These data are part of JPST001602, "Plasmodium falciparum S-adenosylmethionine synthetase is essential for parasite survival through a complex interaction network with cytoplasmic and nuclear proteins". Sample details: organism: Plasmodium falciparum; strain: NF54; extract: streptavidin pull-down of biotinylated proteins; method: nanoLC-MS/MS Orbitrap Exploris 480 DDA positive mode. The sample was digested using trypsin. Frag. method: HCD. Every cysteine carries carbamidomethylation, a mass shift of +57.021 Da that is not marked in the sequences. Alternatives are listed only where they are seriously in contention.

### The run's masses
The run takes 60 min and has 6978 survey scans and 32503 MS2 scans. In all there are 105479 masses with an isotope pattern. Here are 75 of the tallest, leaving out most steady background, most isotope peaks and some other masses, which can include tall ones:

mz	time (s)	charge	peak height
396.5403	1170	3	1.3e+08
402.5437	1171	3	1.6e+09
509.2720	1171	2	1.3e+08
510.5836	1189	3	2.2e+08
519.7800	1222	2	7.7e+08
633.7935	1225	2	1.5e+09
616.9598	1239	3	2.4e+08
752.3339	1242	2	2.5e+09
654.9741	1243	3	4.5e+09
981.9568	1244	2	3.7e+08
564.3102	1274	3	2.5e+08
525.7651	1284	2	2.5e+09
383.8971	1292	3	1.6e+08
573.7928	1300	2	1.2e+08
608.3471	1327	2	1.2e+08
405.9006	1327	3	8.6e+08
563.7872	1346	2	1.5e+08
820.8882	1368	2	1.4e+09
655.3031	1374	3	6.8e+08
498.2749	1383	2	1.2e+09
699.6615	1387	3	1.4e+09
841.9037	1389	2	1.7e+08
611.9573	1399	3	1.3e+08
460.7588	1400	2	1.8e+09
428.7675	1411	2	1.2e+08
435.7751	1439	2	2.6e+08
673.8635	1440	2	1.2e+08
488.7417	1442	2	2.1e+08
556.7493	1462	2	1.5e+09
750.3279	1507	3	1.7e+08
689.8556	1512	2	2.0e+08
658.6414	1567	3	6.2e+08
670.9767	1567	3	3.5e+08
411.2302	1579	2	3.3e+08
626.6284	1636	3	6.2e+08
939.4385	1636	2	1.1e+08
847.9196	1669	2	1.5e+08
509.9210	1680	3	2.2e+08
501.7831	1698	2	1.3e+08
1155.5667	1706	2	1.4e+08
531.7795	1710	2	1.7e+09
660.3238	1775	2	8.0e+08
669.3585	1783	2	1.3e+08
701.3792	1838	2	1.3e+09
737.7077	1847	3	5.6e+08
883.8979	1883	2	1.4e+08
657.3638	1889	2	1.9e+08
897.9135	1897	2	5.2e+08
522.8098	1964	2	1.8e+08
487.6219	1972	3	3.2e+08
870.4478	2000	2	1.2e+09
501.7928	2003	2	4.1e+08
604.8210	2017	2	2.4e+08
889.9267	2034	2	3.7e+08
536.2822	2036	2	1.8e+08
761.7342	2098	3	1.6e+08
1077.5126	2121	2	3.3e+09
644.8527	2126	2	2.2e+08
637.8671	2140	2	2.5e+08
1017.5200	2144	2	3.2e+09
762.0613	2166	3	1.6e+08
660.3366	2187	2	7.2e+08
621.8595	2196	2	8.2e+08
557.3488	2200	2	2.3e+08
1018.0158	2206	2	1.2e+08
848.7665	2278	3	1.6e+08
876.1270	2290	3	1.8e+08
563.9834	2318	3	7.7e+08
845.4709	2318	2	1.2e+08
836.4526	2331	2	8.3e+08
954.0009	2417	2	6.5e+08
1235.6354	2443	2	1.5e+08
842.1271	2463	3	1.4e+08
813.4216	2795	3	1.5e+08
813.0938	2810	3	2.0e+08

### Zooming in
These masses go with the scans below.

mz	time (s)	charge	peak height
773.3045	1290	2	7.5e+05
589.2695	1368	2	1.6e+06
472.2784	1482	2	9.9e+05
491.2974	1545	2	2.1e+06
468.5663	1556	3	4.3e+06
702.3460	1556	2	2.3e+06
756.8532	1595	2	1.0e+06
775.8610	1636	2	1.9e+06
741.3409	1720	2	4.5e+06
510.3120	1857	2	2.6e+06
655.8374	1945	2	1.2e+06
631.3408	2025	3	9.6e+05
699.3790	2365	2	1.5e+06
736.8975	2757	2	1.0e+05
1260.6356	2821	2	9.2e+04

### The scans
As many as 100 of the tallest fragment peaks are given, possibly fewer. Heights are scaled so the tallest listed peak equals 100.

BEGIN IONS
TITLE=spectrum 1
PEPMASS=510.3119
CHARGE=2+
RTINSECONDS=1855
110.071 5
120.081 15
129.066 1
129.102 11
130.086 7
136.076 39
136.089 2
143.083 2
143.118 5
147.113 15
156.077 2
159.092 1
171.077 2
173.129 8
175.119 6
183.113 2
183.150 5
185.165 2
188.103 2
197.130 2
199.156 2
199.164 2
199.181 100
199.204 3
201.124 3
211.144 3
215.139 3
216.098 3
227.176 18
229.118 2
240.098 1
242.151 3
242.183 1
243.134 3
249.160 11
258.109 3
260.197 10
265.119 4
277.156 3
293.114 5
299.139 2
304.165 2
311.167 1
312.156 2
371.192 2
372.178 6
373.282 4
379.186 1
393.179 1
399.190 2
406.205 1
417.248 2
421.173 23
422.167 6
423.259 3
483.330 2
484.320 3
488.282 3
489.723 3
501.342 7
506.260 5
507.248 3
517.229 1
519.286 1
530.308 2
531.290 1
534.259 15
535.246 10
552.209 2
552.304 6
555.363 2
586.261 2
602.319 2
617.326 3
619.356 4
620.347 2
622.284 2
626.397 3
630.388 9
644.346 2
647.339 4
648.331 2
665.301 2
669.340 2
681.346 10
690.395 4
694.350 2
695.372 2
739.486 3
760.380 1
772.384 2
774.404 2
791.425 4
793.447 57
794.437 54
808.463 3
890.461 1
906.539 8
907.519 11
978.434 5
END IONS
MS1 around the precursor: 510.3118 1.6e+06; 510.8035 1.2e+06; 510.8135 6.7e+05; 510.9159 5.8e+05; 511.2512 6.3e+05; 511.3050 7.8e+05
Peaks accounted for:
199.181 → a2
793.447 → y6
136.076 → immonium Y
421.173 → internal-YEQ
227.176 → b2
147.113 → y1
534.259 → internal-IYEQ
129.102 → y1-H2O
249.160 → internal-IY-CO
260.197 → y2
630.388 → y5
906.539 → y7
130.086 → y1-NH3
501.342 → y4
293.114 → internal-YE
373.282 → y3
647.339 → b5
265.119 → internal-YE-CO
242.151 → internal-QL
277.156 → internal-IY
258.109 → internal-EQ
483.330 → y4-H2O
371.192 → internal-EQL
519.286 → b4
240.098 → internal-EQ-H2O
Call: LIYEQLIK (0.99)

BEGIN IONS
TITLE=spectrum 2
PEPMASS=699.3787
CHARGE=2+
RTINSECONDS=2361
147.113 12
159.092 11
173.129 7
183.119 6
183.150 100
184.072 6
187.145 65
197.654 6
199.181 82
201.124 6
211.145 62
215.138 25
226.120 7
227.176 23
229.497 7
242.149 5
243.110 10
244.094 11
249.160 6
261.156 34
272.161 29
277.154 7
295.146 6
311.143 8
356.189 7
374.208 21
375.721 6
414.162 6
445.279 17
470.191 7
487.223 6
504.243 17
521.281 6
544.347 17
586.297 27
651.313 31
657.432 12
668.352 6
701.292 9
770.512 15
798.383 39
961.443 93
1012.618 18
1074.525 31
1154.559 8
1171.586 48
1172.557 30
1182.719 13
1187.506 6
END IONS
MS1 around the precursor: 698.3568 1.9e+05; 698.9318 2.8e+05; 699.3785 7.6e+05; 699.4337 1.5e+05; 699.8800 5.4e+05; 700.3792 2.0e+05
Peaks accounted for:
183.150 → internal-IP-CO
961.443 → y7
199.181 → a2
211.145 → internal-IP
1171.586 → y9
798.383 → y6
261.156 → y2
651.313 → y5
1074.525 → y8
586.297 → y9^2+
227.176 → b2
374.208 → internal-PLY
504.243 → y4
147.113 → y1
244.094 → internal-NE
311.143 → internal-YF
1154.559 → y9-NH3
277.154 → internal-LY
521.281 → internal-PLYF
487.223 → y4-NH3
668.352 → internal-PLYFF
249.160 → internal-LY-CO
295.146 → internal-FF
Call: IIPLYFFNENK (0.99)
Probable second peptide in the scan: TLGINQLIVAINK (2+, m/z 698.93): b2 215.138, b3 272.161, y4 445.279, y5 544.347, y6 657.432, y7 770.512, y9 1012.618, y11 1182.719

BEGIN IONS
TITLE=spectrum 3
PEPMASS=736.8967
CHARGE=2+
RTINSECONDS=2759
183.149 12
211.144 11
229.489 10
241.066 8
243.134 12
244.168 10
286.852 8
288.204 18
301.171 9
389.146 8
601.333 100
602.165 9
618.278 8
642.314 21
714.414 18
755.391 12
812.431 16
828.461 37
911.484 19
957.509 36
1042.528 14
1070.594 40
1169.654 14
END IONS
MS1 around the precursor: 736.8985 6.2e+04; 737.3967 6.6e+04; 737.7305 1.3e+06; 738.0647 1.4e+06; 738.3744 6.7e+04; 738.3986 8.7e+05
Peaks accounted for:
601.333 → y5
1070.594 → y9
828.461 → y7
957.509 → y8
288.204 → y2
714.414 → y6
1169.654 → y10
243.134 → internal-LE
183.149 → internal-IP-CO
211.144 → internal-IP
Call: GVM[Oxidation]VLENIPSELR (0.99)

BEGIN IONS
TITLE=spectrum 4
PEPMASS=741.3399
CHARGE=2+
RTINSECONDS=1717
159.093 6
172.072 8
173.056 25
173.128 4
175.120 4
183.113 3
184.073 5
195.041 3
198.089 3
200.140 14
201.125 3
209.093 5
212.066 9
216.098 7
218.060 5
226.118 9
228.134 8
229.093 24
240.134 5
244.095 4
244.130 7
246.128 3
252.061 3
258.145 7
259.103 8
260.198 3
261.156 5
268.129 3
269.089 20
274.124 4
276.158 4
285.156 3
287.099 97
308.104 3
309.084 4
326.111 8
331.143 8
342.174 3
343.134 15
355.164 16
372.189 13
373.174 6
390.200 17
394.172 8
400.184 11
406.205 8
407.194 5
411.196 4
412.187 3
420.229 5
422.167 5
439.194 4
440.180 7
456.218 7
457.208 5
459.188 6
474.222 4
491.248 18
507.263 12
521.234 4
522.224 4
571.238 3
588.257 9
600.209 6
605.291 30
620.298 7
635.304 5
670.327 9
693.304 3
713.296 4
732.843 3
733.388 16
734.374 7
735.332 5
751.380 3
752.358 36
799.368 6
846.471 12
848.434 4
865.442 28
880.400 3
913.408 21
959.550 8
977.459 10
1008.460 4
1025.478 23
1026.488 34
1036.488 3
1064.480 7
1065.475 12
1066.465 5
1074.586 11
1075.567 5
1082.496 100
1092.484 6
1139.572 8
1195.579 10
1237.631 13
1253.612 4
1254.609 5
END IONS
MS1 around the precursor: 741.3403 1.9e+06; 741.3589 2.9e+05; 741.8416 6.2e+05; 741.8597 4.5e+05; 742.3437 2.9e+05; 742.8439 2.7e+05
Peaks accounted for:
1082.496 → y9
287.099 → b3
752.358 → y6
605.291 → y5
865.442 → y7
173.056 → b2
1025.478 → y8
269.089 → b3-H2O
491.248 → y4
390.200 → y3
200.140 → internal-NI-CO
372.189 → y3-H2O
1065.475 → y9-NH3
400.184 → b4
1195.579 → y10
588.257 → y5-NH3
331.143 → internal-IGC
228.134 → internal-NI
259.103 → a3
172.072 → internal-GN
216.098 → internal-NT
1064.480 → y9-H2O
440.180 → b5-NH3
258.145 → y2-H2O
373.174 → y3-NH3
1092.484 → b10
600.209 → b6-NH3
459.188 → internal-NTNE
218.060 → internal-GC
457.208 → b5
735.332 → y6-NH3
276.158 → y2
1008.460 → y8-NH3
439.194 → b5-H2O
474.222 → y4-NH3
244.095 → internal-NE
713.296 → b7-NH3
274.124 → internal-CL
285.156 → internal-GNI
198.089 → internal-NT-H2O
246.128 → internal-CL-CO
Call: DGNIGCLFNTNEK (0.99)
Probable second peptide in the scan: DKYDLIIVDSSGR (2+, m/z 740.89): y1 175.120, b2 244.130, y4 406.205, b3 407.194, y5 521.234, b4 522.224, y6 620.298, b5 635.304, y7 733.388, y8 846.471, y9 959.550, y10 1074.586, b9 1075.567

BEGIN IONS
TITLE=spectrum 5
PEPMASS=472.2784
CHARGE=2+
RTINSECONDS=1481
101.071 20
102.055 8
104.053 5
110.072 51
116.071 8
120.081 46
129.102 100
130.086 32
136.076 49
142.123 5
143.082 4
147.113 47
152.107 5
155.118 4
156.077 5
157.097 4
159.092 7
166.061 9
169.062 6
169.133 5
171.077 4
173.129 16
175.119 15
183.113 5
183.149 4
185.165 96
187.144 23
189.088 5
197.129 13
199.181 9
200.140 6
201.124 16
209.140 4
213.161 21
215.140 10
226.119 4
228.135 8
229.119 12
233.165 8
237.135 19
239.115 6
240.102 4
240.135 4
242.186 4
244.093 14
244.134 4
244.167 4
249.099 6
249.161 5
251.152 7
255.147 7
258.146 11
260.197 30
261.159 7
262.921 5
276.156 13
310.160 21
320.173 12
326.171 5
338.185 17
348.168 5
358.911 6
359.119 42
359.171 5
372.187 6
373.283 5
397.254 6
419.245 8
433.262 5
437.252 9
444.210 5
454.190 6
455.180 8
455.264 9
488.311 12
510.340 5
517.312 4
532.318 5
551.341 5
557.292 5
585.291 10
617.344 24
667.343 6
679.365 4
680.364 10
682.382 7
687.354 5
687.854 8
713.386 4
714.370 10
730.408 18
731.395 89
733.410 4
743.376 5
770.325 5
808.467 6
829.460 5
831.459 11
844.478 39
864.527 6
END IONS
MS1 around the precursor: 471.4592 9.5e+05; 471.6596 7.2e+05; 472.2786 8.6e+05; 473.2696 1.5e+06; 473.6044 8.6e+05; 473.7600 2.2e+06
Peaks accounted for:
129.102 → y1-H2O
185.165 → a2
731.395 → y6
147.113 → y1
359.119 → internal-NED
844.478 → y7
130.086 → y1-NH3
260.197 → y2
617.344 → y5
213.161 → b2
488.311 → y4
714.370 → y6-NH3
102.055 → immonium E
373.283 → y3
242.186 → y2-H2O
713.386 → y6-H2O
Call: VLNEDIIK (0.99)

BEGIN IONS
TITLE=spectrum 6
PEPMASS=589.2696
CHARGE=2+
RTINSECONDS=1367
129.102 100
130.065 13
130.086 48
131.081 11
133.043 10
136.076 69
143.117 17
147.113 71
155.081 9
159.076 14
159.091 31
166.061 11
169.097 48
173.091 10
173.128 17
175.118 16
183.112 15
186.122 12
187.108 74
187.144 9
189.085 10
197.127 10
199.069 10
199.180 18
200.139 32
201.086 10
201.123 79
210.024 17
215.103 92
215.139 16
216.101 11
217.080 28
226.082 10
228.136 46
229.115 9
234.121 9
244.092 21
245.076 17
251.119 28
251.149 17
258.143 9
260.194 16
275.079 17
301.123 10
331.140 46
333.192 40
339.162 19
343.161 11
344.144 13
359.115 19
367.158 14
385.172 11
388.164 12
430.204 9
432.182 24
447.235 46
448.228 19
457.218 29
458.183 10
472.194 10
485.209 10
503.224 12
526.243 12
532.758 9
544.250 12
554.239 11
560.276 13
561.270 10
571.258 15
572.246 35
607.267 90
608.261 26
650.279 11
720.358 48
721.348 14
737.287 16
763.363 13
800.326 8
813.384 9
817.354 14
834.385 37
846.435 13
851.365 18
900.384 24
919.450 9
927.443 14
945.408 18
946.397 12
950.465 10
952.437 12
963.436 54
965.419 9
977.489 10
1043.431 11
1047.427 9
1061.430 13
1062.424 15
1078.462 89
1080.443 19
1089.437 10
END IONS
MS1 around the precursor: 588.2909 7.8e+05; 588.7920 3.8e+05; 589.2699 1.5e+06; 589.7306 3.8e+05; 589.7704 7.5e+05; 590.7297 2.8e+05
Peaks accounted for:
129.102 → y1-H2O
215.103 → b2
607.267 → y4
1078.462 → y8
187.108 → a2
147.113 → y1
963.436 → y7
130.086 → y1-NH3
447.235 → y3
333.192 → y2
834.385 → y6
159.091 → immonium W
1061.430 → y8-NH3
344.144 → b3
388.164 → internal-NLC
458.183 → b4
133.043 → immonium C(cam)
430.204 → y3-NH3
Call: VDENLCNWK (0.99)

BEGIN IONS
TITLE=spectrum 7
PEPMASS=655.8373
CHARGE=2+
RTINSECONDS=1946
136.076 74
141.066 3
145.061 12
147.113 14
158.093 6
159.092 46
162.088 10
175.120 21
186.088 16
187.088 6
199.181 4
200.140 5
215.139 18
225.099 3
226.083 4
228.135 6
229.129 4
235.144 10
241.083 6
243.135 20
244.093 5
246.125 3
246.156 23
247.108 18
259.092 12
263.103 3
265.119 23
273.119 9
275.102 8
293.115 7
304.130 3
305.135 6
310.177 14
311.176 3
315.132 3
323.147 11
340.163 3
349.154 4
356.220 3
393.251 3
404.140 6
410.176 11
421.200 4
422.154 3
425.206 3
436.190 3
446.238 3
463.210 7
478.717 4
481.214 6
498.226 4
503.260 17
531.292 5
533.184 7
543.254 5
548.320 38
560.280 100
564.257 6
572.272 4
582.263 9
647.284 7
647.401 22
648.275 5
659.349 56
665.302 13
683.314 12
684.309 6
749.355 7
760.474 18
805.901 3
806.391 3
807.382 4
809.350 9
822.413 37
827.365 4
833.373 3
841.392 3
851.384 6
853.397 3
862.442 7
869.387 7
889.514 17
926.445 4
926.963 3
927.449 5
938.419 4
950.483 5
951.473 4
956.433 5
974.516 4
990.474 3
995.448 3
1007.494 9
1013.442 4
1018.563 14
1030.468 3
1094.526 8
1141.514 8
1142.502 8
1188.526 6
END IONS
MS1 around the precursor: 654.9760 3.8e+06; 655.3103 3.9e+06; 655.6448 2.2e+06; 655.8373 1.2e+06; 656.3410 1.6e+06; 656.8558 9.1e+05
Peaks accounted for:
136.076 → immonium Y
548.320 → y4
265.119 → a2
175.120 → y1
760.474 → y6
889.514 → y7
1018.563 → y8
275.102 → b2-H2O
533.184 → b4-H2O
293.115 → b2
158.093 → y1-NH3
404.140 → b3-H2O
531.292 → y4-NH3
422.154 → b3
Call: EYEEIVPYLR (0.99)
Probable second peptide in the scan: NAHSATTWSGQYVGGAEAR (3+, m/z 654.98): b2 186.088, y2 246.156, b3 323.147, b4 410.176, y4 446.238, b5 481.214, y5 503.260, y6 560.280, b6 582.263, y7 659.349, b7 683.314, y8 822.413, b8 869.387, y10 1007.494, b10 1013.442, y11 1094.526

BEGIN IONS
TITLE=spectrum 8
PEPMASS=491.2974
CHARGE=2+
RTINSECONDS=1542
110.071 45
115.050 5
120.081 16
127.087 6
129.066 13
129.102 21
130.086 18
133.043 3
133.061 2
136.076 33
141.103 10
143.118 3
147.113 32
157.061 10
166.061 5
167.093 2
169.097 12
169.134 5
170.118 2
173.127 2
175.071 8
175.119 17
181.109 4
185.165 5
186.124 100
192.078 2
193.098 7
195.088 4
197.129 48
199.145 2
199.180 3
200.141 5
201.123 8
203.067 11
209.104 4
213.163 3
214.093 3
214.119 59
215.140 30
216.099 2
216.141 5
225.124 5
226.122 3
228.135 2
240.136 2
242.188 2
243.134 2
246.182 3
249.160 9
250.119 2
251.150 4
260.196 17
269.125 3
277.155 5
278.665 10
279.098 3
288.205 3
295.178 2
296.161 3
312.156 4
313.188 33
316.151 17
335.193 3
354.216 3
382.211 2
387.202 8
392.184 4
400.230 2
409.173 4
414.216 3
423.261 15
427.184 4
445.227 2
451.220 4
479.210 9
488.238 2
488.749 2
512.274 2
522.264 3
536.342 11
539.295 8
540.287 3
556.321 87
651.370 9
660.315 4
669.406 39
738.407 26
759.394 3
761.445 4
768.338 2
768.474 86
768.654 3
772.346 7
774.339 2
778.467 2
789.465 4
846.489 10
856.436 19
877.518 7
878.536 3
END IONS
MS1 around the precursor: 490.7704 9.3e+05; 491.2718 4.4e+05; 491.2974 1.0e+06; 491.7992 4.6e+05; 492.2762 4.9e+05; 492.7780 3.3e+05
Peaks accounted for:
186.124 → a2
556.321 → y5
768.474 → y7
214.119 → b2
669.406 → y6
313.188 → b3
175.119 → y1
278.665 → y5^2+
539.295 → y5-NH3
200.141 → internal-NI-CO
789.465 → b8-H2O
296.161 → b3-NH3
269.125 → internal-PGN
288.205 → y2
382.211 → internal-IPGN
199.145 → internal-VV
228.135 → internal-NI
295.178 → b3-H2O
Call: NVVIPGNIR (0.98)

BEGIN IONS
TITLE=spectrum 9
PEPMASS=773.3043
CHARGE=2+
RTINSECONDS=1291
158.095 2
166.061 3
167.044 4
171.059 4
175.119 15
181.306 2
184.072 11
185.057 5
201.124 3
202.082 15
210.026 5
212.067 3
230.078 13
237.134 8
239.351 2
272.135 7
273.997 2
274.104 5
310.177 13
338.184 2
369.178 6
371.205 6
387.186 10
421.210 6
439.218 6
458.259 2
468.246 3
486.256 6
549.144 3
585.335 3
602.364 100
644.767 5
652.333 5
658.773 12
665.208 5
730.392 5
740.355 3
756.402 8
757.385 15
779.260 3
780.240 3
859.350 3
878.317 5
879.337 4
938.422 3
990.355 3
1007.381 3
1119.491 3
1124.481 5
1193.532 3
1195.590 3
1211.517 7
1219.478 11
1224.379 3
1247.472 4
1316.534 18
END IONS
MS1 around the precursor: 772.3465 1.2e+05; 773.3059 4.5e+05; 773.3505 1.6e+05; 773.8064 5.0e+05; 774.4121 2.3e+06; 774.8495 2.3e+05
Peaks accounted for: no ion series assigned
Call: unidentified

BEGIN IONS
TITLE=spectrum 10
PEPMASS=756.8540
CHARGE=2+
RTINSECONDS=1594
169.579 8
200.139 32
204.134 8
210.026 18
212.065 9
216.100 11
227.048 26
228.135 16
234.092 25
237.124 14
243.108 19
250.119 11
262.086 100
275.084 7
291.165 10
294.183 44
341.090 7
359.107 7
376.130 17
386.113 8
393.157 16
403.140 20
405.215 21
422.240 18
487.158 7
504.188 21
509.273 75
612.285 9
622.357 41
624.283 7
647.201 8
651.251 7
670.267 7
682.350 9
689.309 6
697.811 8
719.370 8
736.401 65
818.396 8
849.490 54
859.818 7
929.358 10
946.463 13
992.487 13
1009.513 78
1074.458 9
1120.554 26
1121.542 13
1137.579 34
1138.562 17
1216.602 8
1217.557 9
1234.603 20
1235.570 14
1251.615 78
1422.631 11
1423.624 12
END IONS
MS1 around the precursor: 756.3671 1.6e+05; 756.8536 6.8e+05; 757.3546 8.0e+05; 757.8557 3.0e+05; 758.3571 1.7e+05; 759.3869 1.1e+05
Peaks accounted for:
262.086 → b2
1009.513 → y8
1251.615 → y10
509.273 → y4
736.401 → y6
849.490 → y7
294.183 → y2
622.357 → y5
1137.579 → y9
200.139 → internal-LN-CO
1120.554 → y9-NH3
234.092 → a2
504.188 → b4
405.215 → y3-NH3
1234.603 → y10-NH3
403.140 → internal-CNQ
243.108 → internal-NQ
422.240 → y3
376.130 → b3
228.135 → internal-LN
992.487 → y8-NH3
216.100 → internal-SQ
719.370 → y6-NH3
697.811 → y11-NH3^2+
487.158 → b4-NH3
359.107 → b3-NH3
275.084 → internal-CN
Call: TCNQCLNLSQFK (0.99)

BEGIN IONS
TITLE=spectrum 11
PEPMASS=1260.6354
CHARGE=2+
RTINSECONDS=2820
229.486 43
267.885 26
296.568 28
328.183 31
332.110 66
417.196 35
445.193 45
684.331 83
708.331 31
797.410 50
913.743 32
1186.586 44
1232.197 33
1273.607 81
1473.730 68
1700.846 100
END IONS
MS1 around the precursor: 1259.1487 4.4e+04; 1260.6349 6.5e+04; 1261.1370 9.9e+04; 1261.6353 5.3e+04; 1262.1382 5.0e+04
Peaks accounted for:
1700.846 → y15
684.331 → y5
1273.607 → y10
1473.730 → y12
332.110 → b3
797.410 → y6
445.193 → b4
1186.586 → y9
417.196 → a4
328.183 → internal-DIV
Call: SEDIVYIGGISISPYEIFFNEK (0.90)

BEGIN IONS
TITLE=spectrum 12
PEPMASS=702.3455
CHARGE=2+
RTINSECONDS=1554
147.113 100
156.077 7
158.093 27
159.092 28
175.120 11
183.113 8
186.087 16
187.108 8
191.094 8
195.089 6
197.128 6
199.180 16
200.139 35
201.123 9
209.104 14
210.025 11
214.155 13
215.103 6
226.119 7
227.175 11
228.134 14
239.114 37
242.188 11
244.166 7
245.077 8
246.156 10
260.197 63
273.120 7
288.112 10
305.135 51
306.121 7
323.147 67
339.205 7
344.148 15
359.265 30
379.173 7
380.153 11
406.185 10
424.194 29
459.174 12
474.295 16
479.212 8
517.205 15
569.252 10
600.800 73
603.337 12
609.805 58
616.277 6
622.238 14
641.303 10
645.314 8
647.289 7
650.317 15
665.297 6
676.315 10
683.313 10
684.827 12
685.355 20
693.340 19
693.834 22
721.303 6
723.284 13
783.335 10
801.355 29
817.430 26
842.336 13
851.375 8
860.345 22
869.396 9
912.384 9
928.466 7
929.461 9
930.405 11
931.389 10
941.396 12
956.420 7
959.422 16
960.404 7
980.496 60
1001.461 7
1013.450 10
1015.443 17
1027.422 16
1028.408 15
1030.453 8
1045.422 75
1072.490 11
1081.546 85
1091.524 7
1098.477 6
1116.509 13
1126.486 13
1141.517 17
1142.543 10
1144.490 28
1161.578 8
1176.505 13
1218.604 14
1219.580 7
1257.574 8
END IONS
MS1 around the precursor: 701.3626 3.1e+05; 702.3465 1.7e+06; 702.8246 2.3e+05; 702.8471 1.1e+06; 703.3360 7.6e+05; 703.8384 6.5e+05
Peaks accounted for:
147.113 → y1
1081.546 → y9
1045.422 → b9
600.800 → y10-H2O^2+
323.147 → b3
260.197 → y2
980.496 → y8
609.805 → y10^2+
305.135 → b3-H2O
239.114 → internal-HT
359.265 → y3
424.194 → b4
801.355 → b7
1144.490 → b10
158.093 → a2
817.430 → y7
693.834 → p-NH3^2+
693.340 → p-H2O^2+
1027.422 → b9-H2O
186.087 → b2
474.295 → y4
344.148 → internal-DVE
1028.408 → b9-NH3
517.205 → internal-HTYD
1218.604 → y10
209.104 → internal-AH
1126.486 → b10-H2O
603.337 → y5
459.174 → internal-DVED
242.188 → y2-H2O
930.405 → b8
406.185 → b4-H2O
783.335 → b7-H2O
569.252 → b5-H2O
912.384 → b8-H2O
1257.574 → b11
245.077 → internal-ED
479.212 → internal-TYDV
187.108 → internal-DV-CO
306.121 → b3-NH3
215.103 → internal-DV
Call: NAHTYDVEDVLK (0.99)

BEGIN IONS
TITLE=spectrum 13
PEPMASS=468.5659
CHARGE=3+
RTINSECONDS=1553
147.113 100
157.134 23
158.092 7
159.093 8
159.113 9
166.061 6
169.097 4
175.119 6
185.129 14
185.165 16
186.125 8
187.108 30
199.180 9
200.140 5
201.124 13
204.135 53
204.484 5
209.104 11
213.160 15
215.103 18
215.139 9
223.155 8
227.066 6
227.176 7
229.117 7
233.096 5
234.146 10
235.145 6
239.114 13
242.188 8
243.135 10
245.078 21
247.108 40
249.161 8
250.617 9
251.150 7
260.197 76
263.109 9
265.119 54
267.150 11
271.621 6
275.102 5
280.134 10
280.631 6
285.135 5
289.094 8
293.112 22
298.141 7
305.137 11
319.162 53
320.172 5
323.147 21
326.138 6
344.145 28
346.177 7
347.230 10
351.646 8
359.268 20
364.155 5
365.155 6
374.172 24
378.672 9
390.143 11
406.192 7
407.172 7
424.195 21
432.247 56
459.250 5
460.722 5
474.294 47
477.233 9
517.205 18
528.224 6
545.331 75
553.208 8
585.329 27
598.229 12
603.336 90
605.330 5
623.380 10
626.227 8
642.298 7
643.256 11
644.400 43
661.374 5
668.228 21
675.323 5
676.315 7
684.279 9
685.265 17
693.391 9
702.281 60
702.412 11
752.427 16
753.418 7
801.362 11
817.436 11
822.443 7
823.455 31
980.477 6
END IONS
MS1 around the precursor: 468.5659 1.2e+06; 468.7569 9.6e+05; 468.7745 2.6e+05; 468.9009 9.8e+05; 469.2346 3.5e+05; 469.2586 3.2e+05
Same neutral mass as scan 12, at another charge and at about the same time. Recurring here: that scan's b7, y1, y2, y3, y4, y5, y7 and y8.
Peaks accounted for:
147.113 → y1
603.336 → y5
260.197 → y2
702.281 → b6
474.294 → y4
344.145 → internal-DVE
585.329 → y5-H2O
424.195 → b4
323.147 → b3
359.268 → y3
517.205 → internal-HTYD
685.265 → b6-NH3
817.436 → y7
305.137 → b3-H2O
801.362 → b7
702.412 → y6
684.279 → b6-H2O
351.646 → b6^2+
242.188 → y2-H2O
407.172 → b4-NH3
158.092 → a2
326.138 → internal-DVE-H2O
980.477 → y8
Call: NAHTYDVEDVLK (0.99)

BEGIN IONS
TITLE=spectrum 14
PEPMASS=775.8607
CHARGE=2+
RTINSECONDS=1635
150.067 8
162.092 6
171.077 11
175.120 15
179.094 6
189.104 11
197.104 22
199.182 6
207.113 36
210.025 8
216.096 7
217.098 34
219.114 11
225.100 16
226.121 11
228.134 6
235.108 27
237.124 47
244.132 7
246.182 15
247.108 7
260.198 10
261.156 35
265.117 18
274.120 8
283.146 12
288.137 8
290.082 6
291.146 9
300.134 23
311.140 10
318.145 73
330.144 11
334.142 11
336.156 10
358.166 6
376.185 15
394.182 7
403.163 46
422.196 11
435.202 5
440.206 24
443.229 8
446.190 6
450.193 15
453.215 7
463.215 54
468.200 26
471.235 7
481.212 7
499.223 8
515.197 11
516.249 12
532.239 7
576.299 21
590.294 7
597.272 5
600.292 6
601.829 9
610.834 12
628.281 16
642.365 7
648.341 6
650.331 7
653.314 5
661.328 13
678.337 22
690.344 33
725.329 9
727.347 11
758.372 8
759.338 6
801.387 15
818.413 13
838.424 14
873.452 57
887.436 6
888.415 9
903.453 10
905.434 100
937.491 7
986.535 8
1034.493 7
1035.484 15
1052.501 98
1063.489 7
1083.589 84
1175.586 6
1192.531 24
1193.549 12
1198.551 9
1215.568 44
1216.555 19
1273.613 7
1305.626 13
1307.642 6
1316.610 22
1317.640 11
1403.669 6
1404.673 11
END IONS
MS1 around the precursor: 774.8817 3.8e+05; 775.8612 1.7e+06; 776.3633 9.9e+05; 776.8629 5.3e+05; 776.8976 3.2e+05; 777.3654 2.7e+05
Peaks accounted for:
905.434 → y8
1052.501 → y9
318.145 → b3-H2O
463.215 → y4
237.124 → internal-TY-CO
1215.568 → y10
207.113 → a2
261.156 → y2
217.098 → b2-H2O
690.344 → y6
235.108 → b2
1316.610 → y11
576.299 → y5
265.117 → internal-TY
628.281 → b5-H2O
376.185 → y3
1035.484 → y9-NH3
283.146 → internal-YF-CO
330.144 → internal-SQN
336.156 → b3
311.140 → internal-YF
888.415 → y8-NH3
1198.551 → y10-NH3
499.223 → b4
443.229 → internal-SQNL
216.096 → internal-SQ
247.108 → internal-TY-H2O
453.215 → y8^2+
481.212 → b4-H2O
1034.493 → y9-H2O
244.132 → y2-NH3
228.134 → internal-NL
446.190 → y4-NH3
Call: FSTYFSQNLSDNK (0.99)

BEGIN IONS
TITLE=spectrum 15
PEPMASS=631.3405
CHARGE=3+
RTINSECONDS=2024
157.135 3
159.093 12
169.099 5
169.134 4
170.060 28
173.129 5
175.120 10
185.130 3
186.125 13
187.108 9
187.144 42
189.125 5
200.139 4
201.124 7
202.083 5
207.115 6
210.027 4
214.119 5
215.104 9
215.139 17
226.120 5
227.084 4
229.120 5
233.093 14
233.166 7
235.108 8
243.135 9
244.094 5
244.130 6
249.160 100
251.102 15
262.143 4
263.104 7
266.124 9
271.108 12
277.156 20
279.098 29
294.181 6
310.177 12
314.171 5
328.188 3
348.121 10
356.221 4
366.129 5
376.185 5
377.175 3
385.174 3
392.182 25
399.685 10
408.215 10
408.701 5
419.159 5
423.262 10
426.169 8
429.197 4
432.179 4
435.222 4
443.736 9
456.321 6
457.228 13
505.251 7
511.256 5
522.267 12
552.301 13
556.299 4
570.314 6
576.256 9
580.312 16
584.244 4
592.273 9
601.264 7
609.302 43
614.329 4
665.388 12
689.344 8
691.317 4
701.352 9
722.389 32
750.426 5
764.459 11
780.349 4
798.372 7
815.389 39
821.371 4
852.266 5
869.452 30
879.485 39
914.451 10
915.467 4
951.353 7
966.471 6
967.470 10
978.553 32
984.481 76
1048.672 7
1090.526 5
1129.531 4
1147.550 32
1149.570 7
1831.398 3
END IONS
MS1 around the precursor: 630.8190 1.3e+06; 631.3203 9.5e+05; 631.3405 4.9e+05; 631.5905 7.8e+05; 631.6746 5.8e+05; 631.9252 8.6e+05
Peaks accounted for:
187.144 → a2
815.389 → b7
879.485 → y7
978.553 → y8
215.139 → b2
457.228 → internal-DVIE
552.301 → y4
665.388 → y5
310.177 → y2
764.459 → y6
423.262 → y3
914.451 → b8
399.685 → b7-NH3^2+
701.352 → b6
798.372 → b7-NH3
314.171 → internal-VVD
356.221 → internal-IEL
328.188 → internal-DVI
Call: TLDKENNVVDVIELYK (0.99)
Probable second peptide in the scan: IYDFLSNNFK (2+, m/z 630.82): b2 277.156, y2 294.181, b3 392.182, y4 522.267, y5 609.302, y6 722.389, y7 869.452, y8 984.481, y9 1147.550

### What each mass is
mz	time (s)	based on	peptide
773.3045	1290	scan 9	unknown
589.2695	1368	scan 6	VDENLCNWK
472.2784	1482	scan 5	VLNEDIIK
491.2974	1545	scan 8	NVVIPGNIR
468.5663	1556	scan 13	NAHTYDVEDVLK
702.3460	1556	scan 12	NAHTYDVEDVLK
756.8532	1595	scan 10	TCNQCLNLSQFK
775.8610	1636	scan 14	FSTYFSQNLSDNK
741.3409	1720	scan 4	DGNIGCLFNTNEK
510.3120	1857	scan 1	LIYEQLIK
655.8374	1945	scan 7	EYEEIVPYLR
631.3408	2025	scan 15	TLDKENNVVDVIELYK
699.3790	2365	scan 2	IIPLYFFNENK
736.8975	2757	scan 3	GVM[Oxidation]VLENIPSELR
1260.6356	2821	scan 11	SEDIVYIGGISISPYEIFFNEK